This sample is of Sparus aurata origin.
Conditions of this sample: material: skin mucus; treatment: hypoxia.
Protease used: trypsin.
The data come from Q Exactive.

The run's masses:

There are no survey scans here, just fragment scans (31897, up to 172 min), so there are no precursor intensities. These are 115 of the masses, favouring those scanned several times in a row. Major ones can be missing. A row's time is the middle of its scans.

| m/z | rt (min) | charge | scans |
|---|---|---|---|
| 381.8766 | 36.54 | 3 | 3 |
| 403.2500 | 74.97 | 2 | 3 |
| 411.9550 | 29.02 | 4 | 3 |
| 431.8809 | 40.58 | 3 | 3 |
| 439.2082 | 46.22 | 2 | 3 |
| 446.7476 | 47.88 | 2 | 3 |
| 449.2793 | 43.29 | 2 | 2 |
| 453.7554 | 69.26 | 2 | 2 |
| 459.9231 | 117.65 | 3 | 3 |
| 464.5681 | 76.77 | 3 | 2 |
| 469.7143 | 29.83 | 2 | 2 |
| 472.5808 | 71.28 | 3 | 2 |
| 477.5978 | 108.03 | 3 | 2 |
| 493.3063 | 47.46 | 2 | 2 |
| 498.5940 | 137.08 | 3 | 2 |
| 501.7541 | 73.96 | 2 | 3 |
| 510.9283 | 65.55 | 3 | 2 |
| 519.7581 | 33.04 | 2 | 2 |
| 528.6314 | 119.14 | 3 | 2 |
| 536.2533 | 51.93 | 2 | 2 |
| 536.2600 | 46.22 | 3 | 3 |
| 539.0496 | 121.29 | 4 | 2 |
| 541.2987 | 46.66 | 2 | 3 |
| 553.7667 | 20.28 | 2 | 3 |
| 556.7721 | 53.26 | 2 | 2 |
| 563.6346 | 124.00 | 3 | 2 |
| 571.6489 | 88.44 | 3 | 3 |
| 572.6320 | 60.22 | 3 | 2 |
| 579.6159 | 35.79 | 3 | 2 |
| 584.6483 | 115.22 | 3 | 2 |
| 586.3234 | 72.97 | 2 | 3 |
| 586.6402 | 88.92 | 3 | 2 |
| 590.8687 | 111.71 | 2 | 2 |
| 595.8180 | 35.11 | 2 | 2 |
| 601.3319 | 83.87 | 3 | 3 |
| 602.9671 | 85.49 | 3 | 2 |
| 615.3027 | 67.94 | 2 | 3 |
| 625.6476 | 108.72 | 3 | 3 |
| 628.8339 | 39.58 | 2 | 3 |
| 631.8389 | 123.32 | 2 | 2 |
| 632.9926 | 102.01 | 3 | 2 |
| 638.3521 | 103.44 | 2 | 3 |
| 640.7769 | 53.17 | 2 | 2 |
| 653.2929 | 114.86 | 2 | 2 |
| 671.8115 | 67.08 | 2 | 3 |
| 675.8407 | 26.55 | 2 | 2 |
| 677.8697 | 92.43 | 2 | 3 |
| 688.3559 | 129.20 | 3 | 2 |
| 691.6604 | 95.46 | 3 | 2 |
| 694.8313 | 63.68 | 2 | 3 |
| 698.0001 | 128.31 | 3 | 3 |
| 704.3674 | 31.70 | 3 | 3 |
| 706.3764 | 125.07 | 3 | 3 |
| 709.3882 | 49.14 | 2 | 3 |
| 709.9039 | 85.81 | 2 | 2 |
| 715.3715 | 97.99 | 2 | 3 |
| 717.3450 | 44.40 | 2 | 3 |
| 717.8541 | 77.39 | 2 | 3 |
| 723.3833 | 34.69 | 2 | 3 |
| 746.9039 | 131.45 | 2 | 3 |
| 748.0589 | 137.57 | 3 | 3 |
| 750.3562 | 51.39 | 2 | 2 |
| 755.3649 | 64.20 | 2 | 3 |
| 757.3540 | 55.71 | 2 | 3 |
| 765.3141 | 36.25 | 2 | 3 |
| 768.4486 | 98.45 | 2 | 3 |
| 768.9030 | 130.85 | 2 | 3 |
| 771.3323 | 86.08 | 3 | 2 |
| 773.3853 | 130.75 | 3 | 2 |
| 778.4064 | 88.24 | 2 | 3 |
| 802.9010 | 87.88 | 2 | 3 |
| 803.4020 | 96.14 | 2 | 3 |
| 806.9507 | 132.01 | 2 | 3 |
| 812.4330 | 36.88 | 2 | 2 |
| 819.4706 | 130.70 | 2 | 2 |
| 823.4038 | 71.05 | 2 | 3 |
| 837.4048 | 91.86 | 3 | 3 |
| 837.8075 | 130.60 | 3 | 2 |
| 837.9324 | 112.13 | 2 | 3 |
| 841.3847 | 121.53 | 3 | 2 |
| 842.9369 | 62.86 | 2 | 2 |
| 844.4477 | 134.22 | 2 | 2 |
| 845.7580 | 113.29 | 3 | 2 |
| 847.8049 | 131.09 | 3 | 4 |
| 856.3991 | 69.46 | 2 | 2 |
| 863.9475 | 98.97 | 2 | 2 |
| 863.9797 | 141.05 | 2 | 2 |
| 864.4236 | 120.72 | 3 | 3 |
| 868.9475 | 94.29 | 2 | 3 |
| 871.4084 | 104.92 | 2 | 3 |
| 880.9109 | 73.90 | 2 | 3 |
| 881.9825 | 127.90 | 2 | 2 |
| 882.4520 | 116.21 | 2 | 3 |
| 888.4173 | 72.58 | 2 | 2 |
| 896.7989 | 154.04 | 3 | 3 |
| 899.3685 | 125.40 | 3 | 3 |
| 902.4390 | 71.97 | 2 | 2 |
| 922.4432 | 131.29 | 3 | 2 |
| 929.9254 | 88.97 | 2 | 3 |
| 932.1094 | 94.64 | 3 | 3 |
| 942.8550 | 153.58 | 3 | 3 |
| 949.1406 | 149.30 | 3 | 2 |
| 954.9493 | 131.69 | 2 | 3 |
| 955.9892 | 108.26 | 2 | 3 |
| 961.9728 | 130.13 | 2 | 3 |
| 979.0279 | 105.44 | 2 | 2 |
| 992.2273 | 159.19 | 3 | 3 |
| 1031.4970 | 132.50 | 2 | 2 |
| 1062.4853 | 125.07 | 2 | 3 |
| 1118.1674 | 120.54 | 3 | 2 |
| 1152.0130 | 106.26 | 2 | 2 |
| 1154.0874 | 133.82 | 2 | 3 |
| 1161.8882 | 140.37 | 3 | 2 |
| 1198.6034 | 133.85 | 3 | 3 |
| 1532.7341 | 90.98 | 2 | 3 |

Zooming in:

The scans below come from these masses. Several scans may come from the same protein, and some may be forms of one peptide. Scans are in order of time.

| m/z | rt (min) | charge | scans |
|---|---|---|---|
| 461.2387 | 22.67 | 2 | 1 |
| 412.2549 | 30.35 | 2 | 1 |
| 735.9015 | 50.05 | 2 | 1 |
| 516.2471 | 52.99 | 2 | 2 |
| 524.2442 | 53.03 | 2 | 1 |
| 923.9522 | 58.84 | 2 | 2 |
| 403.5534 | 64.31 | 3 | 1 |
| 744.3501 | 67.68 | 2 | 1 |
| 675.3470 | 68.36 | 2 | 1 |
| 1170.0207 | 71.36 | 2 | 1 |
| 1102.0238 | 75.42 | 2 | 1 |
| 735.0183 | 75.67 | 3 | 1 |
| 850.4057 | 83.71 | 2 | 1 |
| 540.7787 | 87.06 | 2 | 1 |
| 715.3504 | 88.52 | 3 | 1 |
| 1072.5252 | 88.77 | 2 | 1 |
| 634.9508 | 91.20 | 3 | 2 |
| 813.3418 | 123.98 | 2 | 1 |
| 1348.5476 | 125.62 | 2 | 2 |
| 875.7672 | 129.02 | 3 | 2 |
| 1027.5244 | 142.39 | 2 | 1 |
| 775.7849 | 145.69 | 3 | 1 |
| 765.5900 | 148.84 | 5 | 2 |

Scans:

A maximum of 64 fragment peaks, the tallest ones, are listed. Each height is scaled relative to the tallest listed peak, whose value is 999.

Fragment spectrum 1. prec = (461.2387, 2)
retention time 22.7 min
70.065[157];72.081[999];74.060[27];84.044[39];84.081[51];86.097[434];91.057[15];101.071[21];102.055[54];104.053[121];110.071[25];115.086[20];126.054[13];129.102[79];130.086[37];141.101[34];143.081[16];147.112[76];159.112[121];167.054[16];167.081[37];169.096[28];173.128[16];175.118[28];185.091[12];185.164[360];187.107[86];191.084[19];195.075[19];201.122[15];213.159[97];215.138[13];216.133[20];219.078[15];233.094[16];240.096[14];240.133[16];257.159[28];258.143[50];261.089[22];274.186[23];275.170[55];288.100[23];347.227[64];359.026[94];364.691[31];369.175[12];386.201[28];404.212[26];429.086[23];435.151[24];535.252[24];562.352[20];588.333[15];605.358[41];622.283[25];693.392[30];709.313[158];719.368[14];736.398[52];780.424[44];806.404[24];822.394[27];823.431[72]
Candidate sequences:
#1 VLSSMEQK, near certain
Annotation: 72.081 = imm. V, 84.044 = imm. E-H2O, 84.081 = imm. K-NH3, 86.097 = imm. L/I, 101.071 = imm. Q, 102.055 = imm. E, 104.053 = imm. M, 129.102 = y1-H2O, 130.086 = y1-NH3, 147.112 = y1, 173.128 = internal LS-CO, 185.164 = a2, 191.084 = internal SM-CO, 201.122 = internal LS, 213.159 = b2, 219.078 = internal SM, 233.094 = internal ME-CO, 257.159 = y2-H2O, 258.143 = y2-NH3, 261.089 = internal ME, 275.170 = y2, 386.201 = y3-H2O, 404.212 = y3, 435.151 = internal SSME, 535.252 = y4, 622.283 = y5, 709.313 = y6, 822.394 = y7

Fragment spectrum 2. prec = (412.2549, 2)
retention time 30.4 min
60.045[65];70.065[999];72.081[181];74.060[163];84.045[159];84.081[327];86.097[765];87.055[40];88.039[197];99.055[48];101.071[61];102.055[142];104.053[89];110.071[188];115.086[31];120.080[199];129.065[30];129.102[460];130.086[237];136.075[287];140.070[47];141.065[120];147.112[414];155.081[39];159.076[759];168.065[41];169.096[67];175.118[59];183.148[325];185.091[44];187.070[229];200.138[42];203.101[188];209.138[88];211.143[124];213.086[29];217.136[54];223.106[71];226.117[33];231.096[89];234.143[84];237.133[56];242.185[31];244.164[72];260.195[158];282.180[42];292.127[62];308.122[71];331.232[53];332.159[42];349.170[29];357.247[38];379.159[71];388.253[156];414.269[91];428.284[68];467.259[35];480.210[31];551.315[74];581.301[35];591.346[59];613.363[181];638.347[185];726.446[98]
Candidate sequences:
#1 PLAQGPLK, near certain
Annotation: 70.065 = imm. P, 84.045 = imm. Q-NH3, 84.081 = imm. K-NH3, 86.097 = imm. L/I, 101.071 = imm. Q, 129.102 = y1-H2O, 130.086 = y1-NH3, 147.112 = y1, 183.148 = a2, 211.143 = b2, 242.185 = y2-H2O, 260.195 = y2, 282.180 = b3, 357.247 = y3, 414.269 = y4, 467.259 = b5, 613.363 = y6, 726.446 = y7

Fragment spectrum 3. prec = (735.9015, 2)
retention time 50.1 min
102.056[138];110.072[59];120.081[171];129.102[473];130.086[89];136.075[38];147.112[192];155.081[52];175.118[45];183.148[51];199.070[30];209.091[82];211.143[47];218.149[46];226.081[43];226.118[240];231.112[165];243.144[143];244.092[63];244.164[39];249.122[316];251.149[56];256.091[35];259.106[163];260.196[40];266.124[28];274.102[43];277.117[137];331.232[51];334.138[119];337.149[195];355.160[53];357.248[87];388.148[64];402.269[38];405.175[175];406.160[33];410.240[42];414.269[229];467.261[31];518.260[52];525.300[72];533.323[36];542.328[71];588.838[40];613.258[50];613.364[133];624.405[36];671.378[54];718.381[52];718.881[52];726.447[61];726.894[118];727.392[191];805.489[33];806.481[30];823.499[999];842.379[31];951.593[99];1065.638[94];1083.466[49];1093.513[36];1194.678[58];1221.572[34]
Relative to scan 2, this peptide measures about 647.29 Da heavier. The peaks in common include scan 2's y1, y2, y3, y4, y6 and y7.
Candidate sequences:
#1 EFENKPLAQGPLK, near certain
Annotation: 102.056 = a1, 120.081 = imm. F, 129.102 = y1-H2O, 130.086 = y1-NH3, 147.112 = y1, 155.081 = internal GP, 183.148 = internal PL-CO, 211.143 = internal PL, 226.081 = internal EN-H2O, 243.144 = internal NK, 244.092 = internal EN, 249.122 = a2, 259.106 = b2-H2O, 260.196 = y2, 277.117 = b2, 357.248 = y3, 388.148 = b3-H2O, 406.160 = b3, 410.240 = internal PLAQ, 414.269 = y4, 467.261 = internal PLAQG, 525.300 = y5-NH3, 533.323 = y10++, 542.328 = y5, 588.838 = y11-H2O++, 613.364 = y6, 671.378 = y12++, 726.447 = y7, 726.894 = precursor-H2O++, 727.392 = precursor-H2O++ M+1, 806.481 = y8-NH3, 823.499 = y8, 951.593 = y9, 1065.638 = y10, 1194.678 = y11

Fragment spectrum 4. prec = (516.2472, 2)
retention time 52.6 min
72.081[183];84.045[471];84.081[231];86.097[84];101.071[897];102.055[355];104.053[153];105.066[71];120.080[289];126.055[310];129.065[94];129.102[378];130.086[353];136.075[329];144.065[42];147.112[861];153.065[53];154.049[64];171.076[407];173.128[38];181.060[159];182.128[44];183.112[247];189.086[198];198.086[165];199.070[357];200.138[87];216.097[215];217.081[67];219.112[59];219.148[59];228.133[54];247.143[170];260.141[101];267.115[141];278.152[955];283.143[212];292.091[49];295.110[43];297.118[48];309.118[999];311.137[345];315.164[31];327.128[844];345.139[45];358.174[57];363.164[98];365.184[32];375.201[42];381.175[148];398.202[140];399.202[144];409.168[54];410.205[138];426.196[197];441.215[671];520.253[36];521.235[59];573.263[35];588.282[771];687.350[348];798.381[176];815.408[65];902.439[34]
Candidate sequences:
#1 ESQVFYMK, near certain
Annotation: 72.081 = imm. V, 84.045 = imm. E-H2O, 84.081 = imm. K-NH3, 101.071 = imm. Q, 102.055 = a1, 104.053 = imm. M, 120.080 = imm. F, 129.102 = y1-H2O, 130.086 = y1-NH3, 136.075 = imm. Y, 147.112 = y1, 189.086 = a2, 198.086 = internal SQ-H2O, 199.070 = b2-H2O, 200.138 = internal QV-CO, 216.097 = internal SQ, 217.081 = b2, 219.148 = internal VF-CO, 228.133 = internal QV, 247.143 = internal VF, 260.141 = y2-H2O, 267.115 = internal YM-CO, 278.152 = y2, 283.143 = internal FY-CO, 295.110 = internal YM, 311.137 = internal FY, 315.164 = internal SQV, 327.128 = b3-H2O, 345.139 = b3, 375.201 = internal QVF, 410.205 = internal VFY, 426.196 = b4-H2O, 441.215 = y3, 573.263 = b5-H2O, 588.282 = y4, 687.350 = y5, 798.381 = y6-NH3, 815.408 = y6, 902.439 = y7

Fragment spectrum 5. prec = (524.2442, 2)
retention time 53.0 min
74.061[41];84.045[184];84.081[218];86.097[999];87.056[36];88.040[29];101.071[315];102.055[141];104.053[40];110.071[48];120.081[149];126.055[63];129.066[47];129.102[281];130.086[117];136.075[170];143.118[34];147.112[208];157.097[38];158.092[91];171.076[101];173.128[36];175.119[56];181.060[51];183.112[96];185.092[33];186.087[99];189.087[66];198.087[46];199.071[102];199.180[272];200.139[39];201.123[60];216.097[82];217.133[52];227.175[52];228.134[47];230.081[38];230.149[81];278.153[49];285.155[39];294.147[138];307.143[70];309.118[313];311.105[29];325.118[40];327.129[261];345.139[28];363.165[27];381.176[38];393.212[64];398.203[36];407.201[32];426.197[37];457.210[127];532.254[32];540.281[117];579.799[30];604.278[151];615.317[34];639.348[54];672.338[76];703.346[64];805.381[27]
Against scan 4, this peptide measures about 15.99 Da heavier. The peaks in common include scan 4's b3 and y1. Moved by the same mass: that scan's y2 to 294.147, y3 to 457.210, y4 to 604.278, y5 to 703.346.
Candidate sequences:
#1 ESQVFYM[+15.9949]K, near certain
Annotation: 84.045 = imm. E-H2O, 84.081 = imm. K-NH3, 101.071 = imm. Q, 102.055 = a1, 104.053 = imm. M, 120.081 = imm. F, 129.102 = y1-H2O, 130.086 = y1-NH3, 136.075 = imm. Y, 147.112 = y1, 189.087 = a2, 199.071 = b2-H2O, 230.149 = y2-CH4SO, 294.147 = y2, 327.129 = b3-H2O, 345.139 = b3, 393.212 = y3-CH4SO, 426.197 = b4-H2O, 457.210 = y3, 540.281 = y4-CH4SO, 604.278 = y4, 639.348 = y5-CH4SO, 703.346 = y5

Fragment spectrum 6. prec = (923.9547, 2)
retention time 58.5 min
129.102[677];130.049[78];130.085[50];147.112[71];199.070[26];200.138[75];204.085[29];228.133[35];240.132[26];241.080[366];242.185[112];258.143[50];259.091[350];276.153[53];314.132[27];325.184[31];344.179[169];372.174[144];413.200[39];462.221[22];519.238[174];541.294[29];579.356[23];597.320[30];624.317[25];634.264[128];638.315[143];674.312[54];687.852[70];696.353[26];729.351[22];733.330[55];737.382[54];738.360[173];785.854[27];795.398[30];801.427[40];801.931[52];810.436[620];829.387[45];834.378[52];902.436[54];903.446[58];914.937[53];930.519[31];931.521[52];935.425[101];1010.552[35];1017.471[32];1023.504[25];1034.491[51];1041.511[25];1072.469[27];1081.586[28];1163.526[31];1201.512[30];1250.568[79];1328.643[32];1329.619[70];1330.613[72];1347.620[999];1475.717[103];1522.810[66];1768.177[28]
Candidate sequences:
#1 [+42.0106]-SEIKPSEVTTVDGGEEK, very likely
Annotation: 129.102 = y1-H2O, 130.049 = b1, 130.085 = y1-NH3, 147.112 = y1, 241.080 = b2-H2O, 242.185 = internal IK, 258.143 = y2-H2O, 259.091 = b2, 276.153 = y2, 314.132 = internal PSE, 344.179 = a3, 372.174 = b3, 413.200 = internal PSEV, 462.221 = y4, 519.238 = y5, 597.320 = b5, 634.264 = y6, 674.312 = y13++, 729.351 = y14-H2O++, 733.330 = y7, 738.360 = y14++, 834.378 = y8, 914.937 = precursor-H2O++, 935.425 = y9, 1017.471 = y10-NH3, 1034.491 = y10, 1163.526 = y11, 1250.568 = y12, 1328.643 = b12, 1329.619 = y13-H2O, 1330.613 = y13-H2O M+1, 1347.620 = y13, 1475.717 = y14
Probably mixed in: NLPPSGTVASSGISPHVVK, 2+, precursor 924.00. Ions: 228.133 = b2, 325.184 = b3, 579.356 = y5, 1010.552 = y10, 1081.586 = y11, 1522.810 = y16

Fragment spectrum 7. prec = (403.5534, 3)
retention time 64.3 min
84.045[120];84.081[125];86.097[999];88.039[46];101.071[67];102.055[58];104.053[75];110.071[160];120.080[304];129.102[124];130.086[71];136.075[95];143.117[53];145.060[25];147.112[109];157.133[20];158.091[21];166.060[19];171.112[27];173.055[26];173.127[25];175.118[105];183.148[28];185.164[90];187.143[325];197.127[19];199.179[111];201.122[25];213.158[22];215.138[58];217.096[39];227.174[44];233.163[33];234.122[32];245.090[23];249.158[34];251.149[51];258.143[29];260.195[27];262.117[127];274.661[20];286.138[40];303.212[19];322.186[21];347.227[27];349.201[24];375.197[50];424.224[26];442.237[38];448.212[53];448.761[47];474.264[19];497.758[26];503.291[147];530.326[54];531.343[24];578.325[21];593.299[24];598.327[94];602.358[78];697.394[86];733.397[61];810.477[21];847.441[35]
Candidate sequences:
#1 TLFNMVAERK, near certain
Annotation: 84.045 = imm. E-H2O, 84.081 = imm. K-NH3, 86.097 = imm. L/I, 102.055 = imm. E, 104.053 = imm. M, 120.080 = imm. F, 129.102 = y1-H2O, 130.086 = y1-NH3, 143.117 = internal VA-CO, 147.112 = y1, 171.112 = internal VA, 187.143 = a2, 197.127 = b2-H2O, 215.138 = b2, 234.122 = internal FN-CO, 262.117 = internal FN, 303.212 = y2, 424.224 = y7++, 497.758 = y8++, 503.291 = y4, 602.358 = y5, 733.397 = y6, 847.441 = y7

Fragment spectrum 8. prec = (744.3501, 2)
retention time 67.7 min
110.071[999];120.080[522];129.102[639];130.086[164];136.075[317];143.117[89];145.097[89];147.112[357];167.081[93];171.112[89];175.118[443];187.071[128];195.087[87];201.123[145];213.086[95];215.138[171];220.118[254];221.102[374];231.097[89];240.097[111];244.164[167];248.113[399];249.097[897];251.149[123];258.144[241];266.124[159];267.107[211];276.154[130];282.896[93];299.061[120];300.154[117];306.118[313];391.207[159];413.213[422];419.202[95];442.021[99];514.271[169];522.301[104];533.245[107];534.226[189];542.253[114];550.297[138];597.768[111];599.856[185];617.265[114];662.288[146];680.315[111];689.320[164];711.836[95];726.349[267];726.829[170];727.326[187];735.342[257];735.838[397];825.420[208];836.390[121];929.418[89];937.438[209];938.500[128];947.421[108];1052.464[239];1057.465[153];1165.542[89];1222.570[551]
Candidate sequences:
#1 QHGLDTFFEHEK, near certain
Annotation: 110.071 = imm. H, 120.080 = imm. F, 129.102 = y1-H2O, 130.086 = y1-NH3, 143.117 = internal GL-CO, 147.112 = y1, 171.112 = internal GL, 195.087 = internal HG, 248.113 = b2-H2O, 249.097 = b2-NH3, 258.144 = y2-H2O, 266.124 = b2, 267.107 = internal EH, 276.154 = y2, 306.118 = b3-NH3, 413.213 = y3, 419.202 = b4-NH3, 533.245 = b5-H2O, 534.226 = b5-NH3, 542.253 = y4, 597.768 = b10-H2O++, 662.288 = b11-H2O++, 680.315 = y11++, 689.320 = y5, 735.342 = precursor-H2O++, 735.838 = precursor-NH3++, 836.390 = y6, 929.418 = b8-NH3, 937.438 = y7, 1052.464 = y8, 1057.465 = b9-H2O, 1165.542 = y9, 1222.570 = y10

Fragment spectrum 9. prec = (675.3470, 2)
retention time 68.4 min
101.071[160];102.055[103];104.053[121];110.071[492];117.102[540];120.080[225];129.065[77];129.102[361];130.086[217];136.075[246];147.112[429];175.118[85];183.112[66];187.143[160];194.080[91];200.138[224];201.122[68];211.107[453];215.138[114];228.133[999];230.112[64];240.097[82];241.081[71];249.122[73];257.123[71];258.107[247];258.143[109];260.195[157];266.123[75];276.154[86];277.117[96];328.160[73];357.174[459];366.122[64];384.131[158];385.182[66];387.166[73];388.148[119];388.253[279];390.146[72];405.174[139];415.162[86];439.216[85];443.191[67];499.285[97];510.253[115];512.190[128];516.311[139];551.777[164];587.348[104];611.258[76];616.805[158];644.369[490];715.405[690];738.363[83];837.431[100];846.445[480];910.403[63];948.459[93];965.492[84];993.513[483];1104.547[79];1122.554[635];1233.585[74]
Candidate sequences:
#1 VQEFMAGAQGALK, near certain
Annotation: 101.071 = imm. Q, 102.055 = imm. E, 104.053 = imm. M, 120.080 = imm. F, 129.065 = internal AG, 129.102 = y1-H2O, 130.086 = y1-NH3, 147.112 = y1, 200.138 = a2, 211.107 = b2-NH3, 228.133 = b2, 230.112 = internal QE-CO, 240.097 = internal QE-H2O, 249.122 = internal EF-CO, 257.123 = internal GAQ, 258.107 = internal QE, 260.195 = y2, 277.117 = internal EF, 328.160 = internal AGAQ, 357.174 = b3, 387.166 = internal QEF-H2O, 388.253 = y4, 405.174 = internal QEF, 499.285 = y5-NH3, 516.311 = y5, 587.348 = y6, 616.805 = y12-H2O++, 644.369 = y7, 715.405 = y8, 846.445 = y9, 993.513 = y10, 1104.547 = y11-H2O, 1122.554 = y11, 1233.585 = y12-NH3
Probably mixed in: DMHQVLDAYEK, 2+, precursor 674.81. Ions: 276.154 = y2, 384.131 = b3, 439.216 = y3, 510.253 = y4, 512.190 = b4, 611.258 = b5, 738.363 = y6, 837.431 = y7, 910.403 = b8, 965.492 = y8

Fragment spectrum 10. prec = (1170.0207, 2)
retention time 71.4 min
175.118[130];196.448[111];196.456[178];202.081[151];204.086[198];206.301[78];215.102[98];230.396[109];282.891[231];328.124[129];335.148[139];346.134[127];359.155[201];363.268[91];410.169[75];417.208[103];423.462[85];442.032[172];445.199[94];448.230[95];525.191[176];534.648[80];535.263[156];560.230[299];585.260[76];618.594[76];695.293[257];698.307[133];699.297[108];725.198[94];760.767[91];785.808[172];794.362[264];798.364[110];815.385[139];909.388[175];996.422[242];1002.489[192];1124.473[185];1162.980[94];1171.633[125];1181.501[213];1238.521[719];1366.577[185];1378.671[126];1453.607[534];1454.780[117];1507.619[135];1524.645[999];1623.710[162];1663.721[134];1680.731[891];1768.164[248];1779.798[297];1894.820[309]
Candidate sequences:
#1 NSSGVDVGVASQGGGASDVC[+57.0215]SLC[+57.0215]R, near certain
Annotation: 175.118 = y1, 202.081 = b2, 215.102 = internal VD, 328.124 = b4-H2O, 335.148 = y2, 346.134 = b4, 359.155 = internal SGVD, 417.208 = a5, 445.199 = b5, 448.230 = y3, 535.263 = y4, 560.230 = b6, 695.293 = y5, 698.307 = b8-H2O, 699.297 = b8-NH3, 794.362 = y6, 798.364 = b9-NH3, 815.385 = b9, 909.388 = y7, 996.422 = y8, 1124.473 = y10, 1181.501 = y11, 1238.521 = y12, 1366.577 = y13, 1453.607 = y14, 1507.619 = y15-NH3, 1524.645 = y15, 1623.710 = y16, 1663.721 = y17-NH3, 1680.731 = y17, 1779.798 = y18, 1894.820 = y19

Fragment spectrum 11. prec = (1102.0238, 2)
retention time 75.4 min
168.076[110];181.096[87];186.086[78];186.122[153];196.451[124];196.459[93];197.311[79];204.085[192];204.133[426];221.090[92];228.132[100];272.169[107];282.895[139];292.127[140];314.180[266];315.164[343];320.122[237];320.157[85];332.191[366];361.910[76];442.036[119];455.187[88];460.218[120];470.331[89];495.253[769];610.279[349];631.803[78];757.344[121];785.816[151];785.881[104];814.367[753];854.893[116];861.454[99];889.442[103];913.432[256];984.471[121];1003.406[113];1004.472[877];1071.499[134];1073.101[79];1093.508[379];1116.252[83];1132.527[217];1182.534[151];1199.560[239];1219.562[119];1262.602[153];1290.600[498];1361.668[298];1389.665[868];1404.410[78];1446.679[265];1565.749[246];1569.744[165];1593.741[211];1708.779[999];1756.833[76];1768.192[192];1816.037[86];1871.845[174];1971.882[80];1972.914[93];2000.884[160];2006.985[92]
Candidate sequences:
#1 YGVQADRVDQSAVGFDYQGK, near certain
Annotation: 186.086 = internal QG, 186.122 = y2-H2O, 204.133 = y2, 221.090 = b2, 228.132 = internal VQ, 292.127 = internal YQ, 314.180 = y3-H2O, 315.164 = y3-NH3, 320.122 = internal GFD, 320.157 = b3, 332.191 = y3, 495.253 = y4, 610.279 = y5, 757.344 = y6, 814.367 = y7, 854.893 = b16++, 861.454 = a8, 889.442 = b8, 913.432 = y8, 984.471 = y9, 1004.472 = b9, 1071.499 = y10, 1093.508 = precursor-NH3++, 1132.527 = b10, 1182.534 = y11-NH3, 1199.560 = y11, 1219.562 = b11, 1262.602 = a12, 1290.600 = b12, 1361.668 = a13, 1389.665 = b13, 1446.679 = b14, 1565.749 = a15, 1569.744 = y14, 1593.741 = b15, 1708.779 = b16, 1871.845 = b17

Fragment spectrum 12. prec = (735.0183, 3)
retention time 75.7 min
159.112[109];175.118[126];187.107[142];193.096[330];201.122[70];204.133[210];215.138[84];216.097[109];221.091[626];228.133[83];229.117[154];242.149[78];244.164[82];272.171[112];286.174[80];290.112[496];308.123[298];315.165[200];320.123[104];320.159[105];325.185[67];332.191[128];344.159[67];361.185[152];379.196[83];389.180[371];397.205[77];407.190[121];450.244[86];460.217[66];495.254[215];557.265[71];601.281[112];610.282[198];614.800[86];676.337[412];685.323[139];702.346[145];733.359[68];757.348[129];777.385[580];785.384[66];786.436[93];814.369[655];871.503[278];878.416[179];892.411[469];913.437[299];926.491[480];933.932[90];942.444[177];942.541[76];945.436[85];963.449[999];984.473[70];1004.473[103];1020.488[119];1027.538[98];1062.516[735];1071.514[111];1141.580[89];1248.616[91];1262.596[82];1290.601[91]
Same neutral mass as scan 11, at another charge and at about the same time. Recurring here: scan 11's y3, y4, y5, y6, y7, y8, y9 and y10.
Candidate sequences:
#1 YGVQADRVDQSAVGFDYQGK, near certain
Annotation: 187.107 = y2-NH3, 193.096 = a2, 204.133 = y2, 221.091 = b2, 228.133 = internal AVG, 315.165 = y3-NH3, 320.123 = internal GFD, 320.159 = b3, 332.191 = y3, 495.254 = y4, 601.281 = b11-H2O++, 610.282 = y5, 757.348 = y6, 785.384 = y14++, 814.369 = y7, 878.416 = y16++, 913.437 = y8, 933.932 = y17-NH3++, 942.444 = y17++, 984.473 = y9, 1004.473 = b9, 1020.488 = y19++, 1071.514 = y10, 1290.601 = b12

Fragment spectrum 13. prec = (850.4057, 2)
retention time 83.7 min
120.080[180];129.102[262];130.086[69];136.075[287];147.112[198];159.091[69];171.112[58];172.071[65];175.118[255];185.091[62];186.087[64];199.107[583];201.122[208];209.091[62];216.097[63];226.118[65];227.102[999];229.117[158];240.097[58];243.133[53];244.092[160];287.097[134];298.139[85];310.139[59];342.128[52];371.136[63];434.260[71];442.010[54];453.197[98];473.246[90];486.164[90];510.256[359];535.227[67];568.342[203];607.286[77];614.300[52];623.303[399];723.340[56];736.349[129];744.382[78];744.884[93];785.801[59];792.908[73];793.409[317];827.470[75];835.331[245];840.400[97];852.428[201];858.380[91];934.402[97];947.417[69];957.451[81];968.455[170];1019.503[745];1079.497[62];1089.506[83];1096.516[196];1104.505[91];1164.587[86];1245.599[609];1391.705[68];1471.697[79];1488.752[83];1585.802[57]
Candidate sequences:
#1 VEPEPEPEDMISTVK, very likely
Annotation: 129.102 = y1-H2O, 130.086 = y1-NH3, 147.112 = y1, 201.122 = a2, 229.117 = b2, 342.128 = internal PED, 434.260 = y4, 453.197 = internal EPEP, 510.256 = y9++, 614.300 = y11-H2O++, 623.303 = y11++, 736.349 = y13++, 793.409 = y7, 1019.503 = y9, 1245.599 = y11, 1471.697 = y13

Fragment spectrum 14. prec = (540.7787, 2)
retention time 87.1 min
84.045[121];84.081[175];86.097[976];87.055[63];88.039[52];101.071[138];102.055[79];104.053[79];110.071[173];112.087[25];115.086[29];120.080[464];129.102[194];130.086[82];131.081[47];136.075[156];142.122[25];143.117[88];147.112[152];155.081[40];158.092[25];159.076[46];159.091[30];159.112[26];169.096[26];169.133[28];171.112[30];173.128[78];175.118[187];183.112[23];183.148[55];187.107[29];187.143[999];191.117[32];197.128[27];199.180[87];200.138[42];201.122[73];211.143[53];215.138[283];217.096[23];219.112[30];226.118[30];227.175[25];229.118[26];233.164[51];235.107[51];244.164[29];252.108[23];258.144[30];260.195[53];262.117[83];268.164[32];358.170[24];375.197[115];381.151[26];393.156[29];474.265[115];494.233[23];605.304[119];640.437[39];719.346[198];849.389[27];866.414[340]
Relative to scan 7, this peptide measures about 128.10 Da lighter. Recurring here: that scan's b2. Moved by the same mass: scan 7's y2 to 175.118 (y1 here), y4 to 375.197 (y3 here), y5 to 474.265 (y4 here), y6 to 605.304 (y5 here), y7 to 719.346 (y6 here).
Candidate sequences:
#1 TLFNMVAER, near certain
Annotation: 84.045 = imm. E-H2O, 86.097 = imm. L/I, 87.055 = imm. N, 102.055 = imm. E, 104.053 = imm. M, 112.087 = imm. R-NH3, 120.080 = imm. F, 143.117 = internal VA-CO, 158.092 = y1-NH3, 171.112 = internal VA, 175.118 = y1, 187.143 = a2, 197.128 = b2-H2O, 215.138 = b2, 262.117 = internal FN, 358.170 = y3-NH3, 375.197 = y3, 393.156 = internal FNM, 474.265 = y4, 605.304 = y5, 719.346 = y6, 849.389 = y7-NH3, 866.414 = y7

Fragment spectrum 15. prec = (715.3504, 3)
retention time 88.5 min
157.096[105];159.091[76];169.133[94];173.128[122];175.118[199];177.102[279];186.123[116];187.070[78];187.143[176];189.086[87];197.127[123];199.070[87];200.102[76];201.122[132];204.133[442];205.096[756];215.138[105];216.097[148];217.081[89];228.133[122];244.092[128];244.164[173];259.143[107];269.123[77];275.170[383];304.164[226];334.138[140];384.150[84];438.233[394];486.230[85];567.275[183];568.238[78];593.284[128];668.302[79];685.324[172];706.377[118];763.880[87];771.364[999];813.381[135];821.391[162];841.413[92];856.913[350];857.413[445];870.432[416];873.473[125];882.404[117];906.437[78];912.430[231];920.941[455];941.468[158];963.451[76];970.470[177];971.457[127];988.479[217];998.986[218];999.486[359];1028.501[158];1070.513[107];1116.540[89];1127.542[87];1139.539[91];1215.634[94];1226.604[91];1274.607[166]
Candidate sequences:
#1 FGVQADRVDQSAVGFEYAGK, near certain
Annotation: 157.096 = internal GV, 177.102 = a2, 186.123 = y2-H2O, 187.070 = internal AD, 200.102 = internal QA, 204.133 = y2, 205.096 = b2, 216.097 = internal QS, 228.133 = internal VQ, 244.092 = internal DQ, 275.170 = y3, 304.164 = b3, 334.138 = internal GFE, 438.233 = y4, 486.230 = b5-NH3, 567.275 = y5, 593.284 = b11-H2O++, 763.880 = y14++, 771.364 = y7, 821.391 = y15++, 856.913 = y16++, 857.413 = y16++ M+1, 870.432 = y8, 912.430 = y17-NH3++, 920.941 = y17++, 941.468 = y9, 970.470 = y18++, 971.457 = b9-NH3, 988.479 = b9, 998.986 = y19++, 999.486 = y19++ M+1, 1028.501 = y10, 1116.540 = b10, 1139.539 = y11-NH3, 1274.607 = b12

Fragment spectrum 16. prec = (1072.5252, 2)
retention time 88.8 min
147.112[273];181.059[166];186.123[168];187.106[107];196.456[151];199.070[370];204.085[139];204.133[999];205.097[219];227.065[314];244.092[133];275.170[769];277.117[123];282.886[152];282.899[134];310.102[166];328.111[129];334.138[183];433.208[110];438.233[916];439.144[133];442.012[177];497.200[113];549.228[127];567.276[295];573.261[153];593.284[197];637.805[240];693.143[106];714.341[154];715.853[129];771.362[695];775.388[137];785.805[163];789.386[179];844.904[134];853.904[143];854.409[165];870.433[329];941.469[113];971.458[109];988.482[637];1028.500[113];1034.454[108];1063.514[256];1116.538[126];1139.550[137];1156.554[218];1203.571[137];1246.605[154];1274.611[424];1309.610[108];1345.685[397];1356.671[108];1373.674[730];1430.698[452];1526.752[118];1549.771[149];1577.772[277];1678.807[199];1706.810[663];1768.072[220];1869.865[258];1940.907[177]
The same neutral mass as scan 15, at another charge and at about the same time. Shared peaks include scan 15's y2, y3, y4, y5, y7, y8, y9 and y10.
Candidate sequences:
#1 FGVQADRVDQSAVGFEYAGK, near certain
Annotation: 147.112 = y1, 186.123 = y2-H2O, 187.106 = y2-NH3, 204.133 = y2, 205.097 = b2, 244.092 = internal DQ, 275.170 = y3, 277.117 = internal FE, 334.138 = internal GFE, 433.208 = internal VGFE, 438.233 = y4, 497.200 = internal GFEY, 567.276 = y5, 593.284 = b11-H2O++, 637.805 = b12++, 714.341 = y6, 715.853 = b14++, 771.362 = y7, 789.386 = b15++, 844.904 = b16-H2O++, 853.904 = b16++, 854.409 = b16++ M+1, 870.433 = y8, 941.469 = y9, 971.458 = b9-NH3, 988.482 = b9, 1028.500 = y10, 1063.514 = precursor-H2O++, 1116.538 = b10, 1156.554 = y11, 1203.571 = b11, 1246.605 = a12, 1274.611 = b12, 1345.685 = a13, 1373.674 = b13, 1430.698 = b14, 1526.752 = y14, 1549.771 = a15, 1577.772 = b15, 1678.807 = a16, 1706.810 = b16, 1869.865 = b17, 1940.907 = b18

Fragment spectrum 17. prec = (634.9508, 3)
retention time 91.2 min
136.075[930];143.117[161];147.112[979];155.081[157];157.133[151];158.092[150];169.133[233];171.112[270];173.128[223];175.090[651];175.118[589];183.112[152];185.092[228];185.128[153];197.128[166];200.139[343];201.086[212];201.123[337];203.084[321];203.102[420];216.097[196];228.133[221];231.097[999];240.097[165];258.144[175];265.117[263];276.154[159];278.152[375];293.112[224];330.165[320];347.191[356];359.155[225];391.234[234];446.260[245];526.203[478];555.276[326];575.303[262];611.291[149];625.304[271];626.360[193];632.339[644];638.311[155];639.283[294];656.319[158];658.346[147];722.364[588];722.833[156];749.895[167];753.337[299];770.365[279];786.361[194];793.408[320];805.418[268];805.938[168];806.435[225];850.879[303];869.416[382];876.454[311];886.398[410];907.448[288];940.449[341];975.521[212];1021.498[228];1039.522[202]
Candidate sequences:
#1 MAEQAERYEDMASLMK, very likely
Annotation: 136.075 = imm. Y, 147.112 = y1, 175.090 = a2, 203.084 = b2, 278.152 = y2, 391.234 = y3, 786.361 = y13++, 850.879 = y14++, 886.398 = y15++

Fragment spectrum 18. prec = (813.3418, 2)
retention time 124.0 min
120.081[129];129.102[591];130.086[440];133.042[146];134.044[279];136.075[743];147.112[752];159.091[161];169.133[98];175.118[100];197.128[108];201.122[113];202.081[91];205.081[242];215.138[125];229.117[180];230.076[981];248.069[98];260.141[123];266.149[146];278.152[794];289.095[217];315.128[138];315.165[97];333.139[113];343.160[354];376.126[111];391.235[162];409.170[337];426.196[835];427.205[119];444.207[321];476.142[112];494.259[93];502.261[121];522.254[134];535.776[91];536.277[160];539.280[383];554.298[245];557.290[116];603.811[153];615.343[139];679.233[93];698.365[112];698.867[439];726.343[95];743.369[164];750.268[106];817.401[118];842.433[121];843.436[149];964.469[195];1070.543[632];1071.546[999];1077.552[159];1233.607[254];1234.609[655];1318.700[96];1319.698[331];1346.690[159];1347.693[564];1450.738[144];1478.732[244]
Candidate sequences:
#1 DNLTLWTSDSC[+57.0215]QAD, near certain
Annotation: 133.042 = imm. C(cam), 134.044 = y1, 159.091 = imm. W, 202.081 = a2, 205.081 = y2, 230.076 = b2, 315.128 = y3-H2O, 315.165 = a3, 333.139 = y3, 343.160 = b3, 376.126 = internal SC[+57.0215]Q, 426.196 = b4-H2O, 444.207 = b4, 476.142 = y4-NH3, 502.261 = internal TLWT, 539.280 = b5-H2O, 557.290 = b5, 726.343 = b6-NH3, 743.369 = b6

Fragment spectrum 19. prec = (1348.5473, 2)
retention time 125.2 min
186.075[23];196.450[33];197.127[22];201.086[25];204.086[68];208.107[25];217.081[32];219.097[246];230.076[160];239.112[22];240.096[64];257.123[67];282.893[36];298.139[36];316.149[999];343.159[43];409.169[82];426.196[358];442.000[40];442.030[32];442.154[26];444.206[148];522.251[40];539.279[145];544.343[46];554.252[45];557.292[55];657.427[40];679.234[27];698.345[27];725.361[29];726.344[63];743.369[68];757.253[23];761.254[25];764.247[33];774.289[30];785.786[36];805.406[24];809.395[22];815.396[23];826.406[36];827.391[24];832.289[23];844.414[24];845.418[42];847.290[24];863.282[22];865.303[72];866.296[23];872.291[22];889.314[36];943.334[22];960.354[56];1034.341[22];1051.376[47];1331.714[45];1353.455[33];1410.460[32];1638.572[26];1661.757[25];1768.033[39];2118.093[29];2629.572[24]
Compared with scan 18, the neutral mass is about 1070.41 Da heavier. Recurring here: that scan's b2, b3, b4, b5 and b6.
Candidate sequences:
#1 DNLTLWTSDSC[+57.0215]QADGEDSEQQPAE, very likely
Annotation: 201.086 = y2-H2O, 217.081 = internal SE, 219.097 = y2, 230.076 = b2, 257.123 = internal QQ, 298.139 = y3-H2O, 316.149 = y3, 343.159 = b3, 426.196 = b4-H2O, 444.206 = b4, 539.279 = b5-H2O, 554.252 = y5-H2O, 557.292 = b5, 725.361 = b6-H2O, 726.344 = b6-NH3, 743.369 = b6, 826.406 = b7-H2O, 827.391 = b7-NH3, 844.414 = b7

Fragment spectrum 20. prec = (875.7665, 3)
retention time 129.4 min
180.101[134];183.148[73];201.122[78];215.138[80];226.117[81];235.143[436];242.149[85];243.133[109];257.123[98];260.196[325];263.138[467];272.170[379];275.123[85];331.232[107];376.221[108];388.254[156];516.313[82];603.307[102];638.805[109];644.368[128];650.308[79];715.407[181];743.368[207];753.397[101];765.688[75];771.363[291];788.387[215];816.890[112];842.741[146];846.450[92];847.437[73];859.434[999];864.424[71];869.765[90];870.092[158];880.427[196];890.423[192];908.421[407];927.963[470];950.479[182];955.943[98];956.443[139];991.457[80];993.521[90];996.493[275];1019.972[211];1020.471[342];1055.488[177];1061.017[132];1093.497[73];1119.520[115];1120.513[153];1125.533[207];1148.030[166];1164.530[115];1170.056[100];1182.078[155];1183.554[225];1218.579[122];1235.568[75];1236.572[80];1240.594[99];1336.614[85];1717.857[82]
Relative to scan 9, the neutral mass is about 1275.60 Da heavier. Shared peaks include that scan's y2, y4, y5, y7, y8, y9 and y10.
Candidate sequences:
#1 VYLEEHHPDRVQEFMAGAQGALK, near certain
Annotation: 215.138 = internal LE-CO, 235.143 = a2, 242.149 = internal GAL, 243.133 = internal LE, 257.123 = internal GAQ, 260.196 = y2, 263.138 = b2, 275.123 = internal HH, 331.232 = y3, 376.221 = b3, 388.254 = y4, 516.313 = y5, 638.805 = b10++, 644.368 = y7, 715.407 = y8, 743.368 = b12-H2O++, 753.397 = y14++, 771.363 = b6, 788.387 = y21+++, 816.890 = b13++, 842.741 = y22+++, 846.450 = y9, 859.434 = y16++, 869.765 = precursor-H2O+++, 870.092 = precursor-NH3+++, 880.427 = a7, 890.423 = b14++, 908.421 = b7, 927.963 = y17++, 955.943 = b15++, 956.443 = b15++ M+1, 991.457 = b16++, 993.521 = y10, 996.493 = y18++, 1019.972 = b17++, 1020.471 = b17++ M+1, 1055.488 = b18++, 1061.017 = y19++, 1119.520 = b19++, 1125.533 = y20++, 1148.030 = b20++, 1182.078 = y21++, 1183.554 = b21++, 1717.857 = y16

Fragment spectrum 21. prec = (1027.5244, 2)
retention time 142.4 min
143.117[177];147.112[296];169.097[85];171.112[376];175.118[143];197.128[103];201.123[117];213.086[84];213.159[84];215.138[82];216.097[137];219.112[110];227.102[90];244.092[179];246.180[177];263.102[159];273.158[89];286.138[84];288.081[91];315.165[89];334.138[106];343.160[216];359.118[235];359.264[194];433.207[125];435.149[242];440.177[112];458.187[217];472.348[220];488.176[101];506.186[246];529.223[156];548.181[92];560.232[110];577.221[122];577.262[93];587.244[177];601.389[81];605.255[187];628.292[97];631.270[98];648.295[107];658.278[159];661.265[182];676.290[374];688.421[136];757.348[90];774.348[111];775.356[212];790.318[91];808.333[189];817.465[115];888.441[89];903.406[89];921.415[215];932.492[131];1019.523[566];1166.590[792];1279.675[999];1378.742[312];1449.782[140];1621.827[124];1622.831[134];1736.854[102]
Candidate sequences:
#1 VAFDGDAVLFSDESEIIVK, near certain
Annotation: 143.117 = a2, 147.112 = y1, 171.112 = b2, 213.159 = internal VL, 219.112 = internal AF, 244.092 = internal GDA, 246.180 = y2, 263.102 = internal FD, 286.138 = internal DAV, 288.081 = internal DGD, 334.138 = internal AFD, 343.160 = internal GDAV, 359.118 = internal DGDA, 359.264 = y3, 433.207 = b4, 435.149 = internal FDGD, 472.348 = y4, 577.262 = a6, 587.244 = b6-H2O, 601.389 = y5, 605.255 = b6, 648.295 = a7, 658.278 = b7-H2O, 676.290 = b7, 688.421 = y6, 757.348 = b8-H2O, 775.356 = b8, 817.465 = y7, 888.441 = b9, 932.492 = y8, 1019.523 = y9, 1166.590 = y10, 1279.675 = y11, 1378.742 = y12, 1449.782 = y13, 1621.827 = y15, 1622.831 = y15 M+1, 1736.854 = y16

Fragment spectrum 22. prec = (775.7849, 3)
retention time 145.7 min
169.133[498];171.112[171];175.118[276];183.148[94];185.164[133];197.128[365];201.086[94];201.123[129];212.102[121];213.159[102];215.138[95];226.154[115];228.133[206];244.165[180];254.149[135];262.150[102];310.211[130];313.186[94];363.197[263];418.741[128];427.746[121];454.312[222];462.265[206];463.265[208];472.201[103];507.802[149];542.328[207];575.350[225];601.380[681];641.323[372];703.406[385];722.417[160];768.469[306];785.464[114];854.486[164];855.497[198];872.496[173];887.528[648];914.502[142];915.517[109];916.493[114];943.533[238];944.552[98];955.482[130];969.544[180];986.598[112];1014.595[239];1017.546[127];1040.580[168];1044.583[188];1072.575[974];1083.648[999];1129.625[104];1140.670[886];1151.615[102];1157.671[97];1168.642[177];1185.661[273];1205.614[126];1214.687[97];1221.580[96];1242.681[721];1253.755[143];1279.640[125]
Candidate sequences:
#1 RVVVFPSSAELGPVLAQLVTSR, near certain
Annotation: 169.133 = internal PV-CO, 171.112 = internal LG, 175.118 = y1, 185.164 = internal VL-CO, 197.128 = internal PV, 201.086 = internal AE, 201.123 = internal VT, 213.159 = internal VL, 254.149 = internal GPV, 262.150 = y2, 310.211 = internal PVL, 313.186 = internal LAQ, 363.197 = y3, 427.746 = b8-H2O++, 454.312 = b4, 462.265 = y4, 463.265 = b9-H2O++, 472.201 = internal PSSAE, 542.328 = y10++, 575.350 = y5, 601.380 = b5, 703.406 = y6, 785.464 = b7, 854.486 = b8-H2O, 872.496 = b8, 887.528 = y8, 943.533 = b9, 986.598 = y9, 1044.583 = a10, 1072.575 = b10, 1083.648 = y10, 1140.670 = y11, 1157.671 = a11, 1168.642 = b11-NH3, 1185.661 = b11, 1214.687 = a12, 1242.681 = b12, 1253.755 = y12
Probably mixed in: AIDNGVFVQLVQANSPAALAGLR, 3+, precursor 775.43. Ions: 768.469 = y8, 855.497 = y9, 969.544 = y10, 1040.580 = y11

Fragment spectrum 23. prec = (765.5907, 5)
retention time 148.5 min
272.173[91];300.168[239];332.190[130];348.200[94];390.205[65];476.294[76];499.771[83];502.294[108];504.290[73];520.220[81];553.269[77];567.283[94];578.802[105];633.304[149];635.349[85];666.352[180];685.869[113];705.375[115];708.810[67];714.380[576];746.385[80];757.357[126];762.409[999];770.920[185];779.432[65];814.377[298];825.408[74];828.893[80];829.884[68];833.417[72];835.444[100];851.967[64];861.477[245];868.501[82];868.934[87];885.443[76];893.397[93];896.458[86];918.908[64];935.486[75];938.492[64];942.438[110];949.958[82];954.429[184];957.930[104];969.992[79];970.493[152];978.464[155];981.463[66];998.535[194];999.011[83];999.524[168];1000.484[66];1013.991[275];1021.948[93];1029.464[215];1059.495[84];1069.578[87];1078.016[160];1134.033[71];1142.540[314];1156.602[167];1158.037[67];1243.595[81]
Candidate sequences:
#1 IKPHIFFDDQMFHIEGAQELGTISAHVPYGIGQK, near certain
Annotation: 332.190 = y3, 348.200 = internal PHI, 476.294 = b4, 499.771 = b8++, 502.294 = y5, 578.802 = y11++, 635.349 = y12++, 685.869 = y13++, 705.375 = y14-H2O++, 714.380 = y14++, 757.357 = internal PHIFFD, 762.409 = y7, 770.920 = y15++, 828.893 = b13++, 835.444 = y16++, 861.477 = y8, 885.443 = b14++, 949.958 = b15++, 978.464 = b16++, 998.535 = b8, 1013.991 = b17++, 1069.578 = y10, 1078.016 = b18++, 1134.033 = b19-NH3++, 1142.540 = b19++, 1156.602 = y11

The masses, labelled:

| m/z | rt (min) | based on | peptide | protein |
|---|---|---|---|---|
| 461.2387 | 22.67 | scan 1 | VLSSMEQK | ywhaz |
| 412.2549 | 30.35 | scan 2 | PLAQGPLK | 5'-nucleotidase, cytosolic IB b (A0A671Y2P5) |
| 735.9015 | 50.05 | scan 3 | EFENKPLAQGPLK | 5'-nucleotidase, cytosolic IB b (A0A671Y2P5) |
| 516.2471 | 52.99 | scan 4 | ESQVFYMK | ywhaz |
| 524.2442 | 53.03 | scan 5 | ESQVFYM[+15.9949]K | ywhaz |
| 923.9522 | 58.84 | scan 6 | [+42.0106]-SEIKPSEVTTVDGGEEK | 5'-nucleotidase, cytosolic IB b (A0A671Y2P5) |
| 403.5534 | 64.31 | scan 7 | TLFNMVAERK | 5'-nucleotidase, cytosolic IB b (A0A671Y2P5) |
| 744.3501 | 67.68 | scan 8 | QHGLDTFFEHEK | 5'-nucleotidase, cytosolic IB b (A0A671Y2P5) |
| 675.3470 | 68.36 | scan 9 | VQEFMAGAQGALK | TPT1 |
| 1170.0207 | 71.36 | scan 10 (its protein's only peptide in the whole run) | NSSGVDVGVASQGGGASDVC[+57.0215]SLC[+57.0215]R | Grass carp reovirus (GCRV)-induced gene 2p (A0A671Y0D0) (rests on one peptide) |
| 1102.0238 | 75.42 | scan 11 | YGVQADRVDQSAVGFDYQGK | CTTN |
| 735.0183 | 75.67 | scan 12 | YGVQADRVDQSAVGFDYQGK | CTTN |
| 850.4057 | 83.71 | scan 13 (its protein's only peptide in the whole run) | VEPEPEPEDMISTVK | BAZ1B (rests on one peptide) |
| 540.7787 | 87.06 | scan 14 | TLFNMVAER | 5'-nucleotidase, cytosolic IB b (A0A671Y2P5) |
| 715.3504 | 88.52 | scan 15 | FGVQADRVDQSAVGFEYAGK | CTTN |
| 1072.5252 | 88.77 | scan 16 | FGVQADRVDQSAVGFEYAGK | CTTN |
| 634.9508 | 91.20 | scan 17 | MAEQAERYEDMASLMK | ywhaz |
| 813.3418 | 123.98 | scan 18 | DNLTLWTSDSC[+57.0215]QAD | ywhaz |
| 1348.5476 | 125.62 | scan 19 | DNLTLWTSDSC[+57.0215]QADGEDSEQQPAE | ywhaz |
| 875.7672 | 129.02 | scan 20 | VYLEEHHPDRVQEFMAGAQGALK | TPT1 |
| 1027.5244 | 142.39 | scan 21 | VAFDGDAVLFSDESEIIVK | 5'-nucleotidase, cytosolic IB b (A0A671Y2P5) |
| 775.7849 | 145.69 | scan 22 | RVVVFPSSAELGPVLAQLVTSR | PGLS |
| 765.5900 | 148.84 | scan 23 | IKPHIFFDDQMFHIEGAQELGTISAHVPYGIGQK | 5'-nucleotidase, cytosolic IB b (A0A671Y2P5) |

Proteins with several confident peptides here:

- Scans 1, 4, 5, 17, 18 and 19: 5 peptides of 14-3-3 domain-containing protein (ywhaz, A0A671TNW1). These scans cover residues 13-28, 63-70, 114-121 and 224-247 of its 247 residues.
- Scans 2, 3, 6, 7, 8, 14, 21 and 23: 8 peptides of 5'-nucleotidase, cytosolic IB b (LOC115574610, A0A671Y2P5). These scans cover residues 2-18, 89-98, 237-280 and 350-383 of its 397 residues.
- Scans 9 and 20: 2 peptides of Translationally-controlled tumor protein homolog (TPT1, A0A671WRH3). These scans cover residues 99-121 of its 170 residues.
- Scans 11, 12, 15 and 16: 2 peptides of Cortactin (CTTN, A0A671XRS5). These scans cover residues 136-155 and 173-192 of its 528 residues.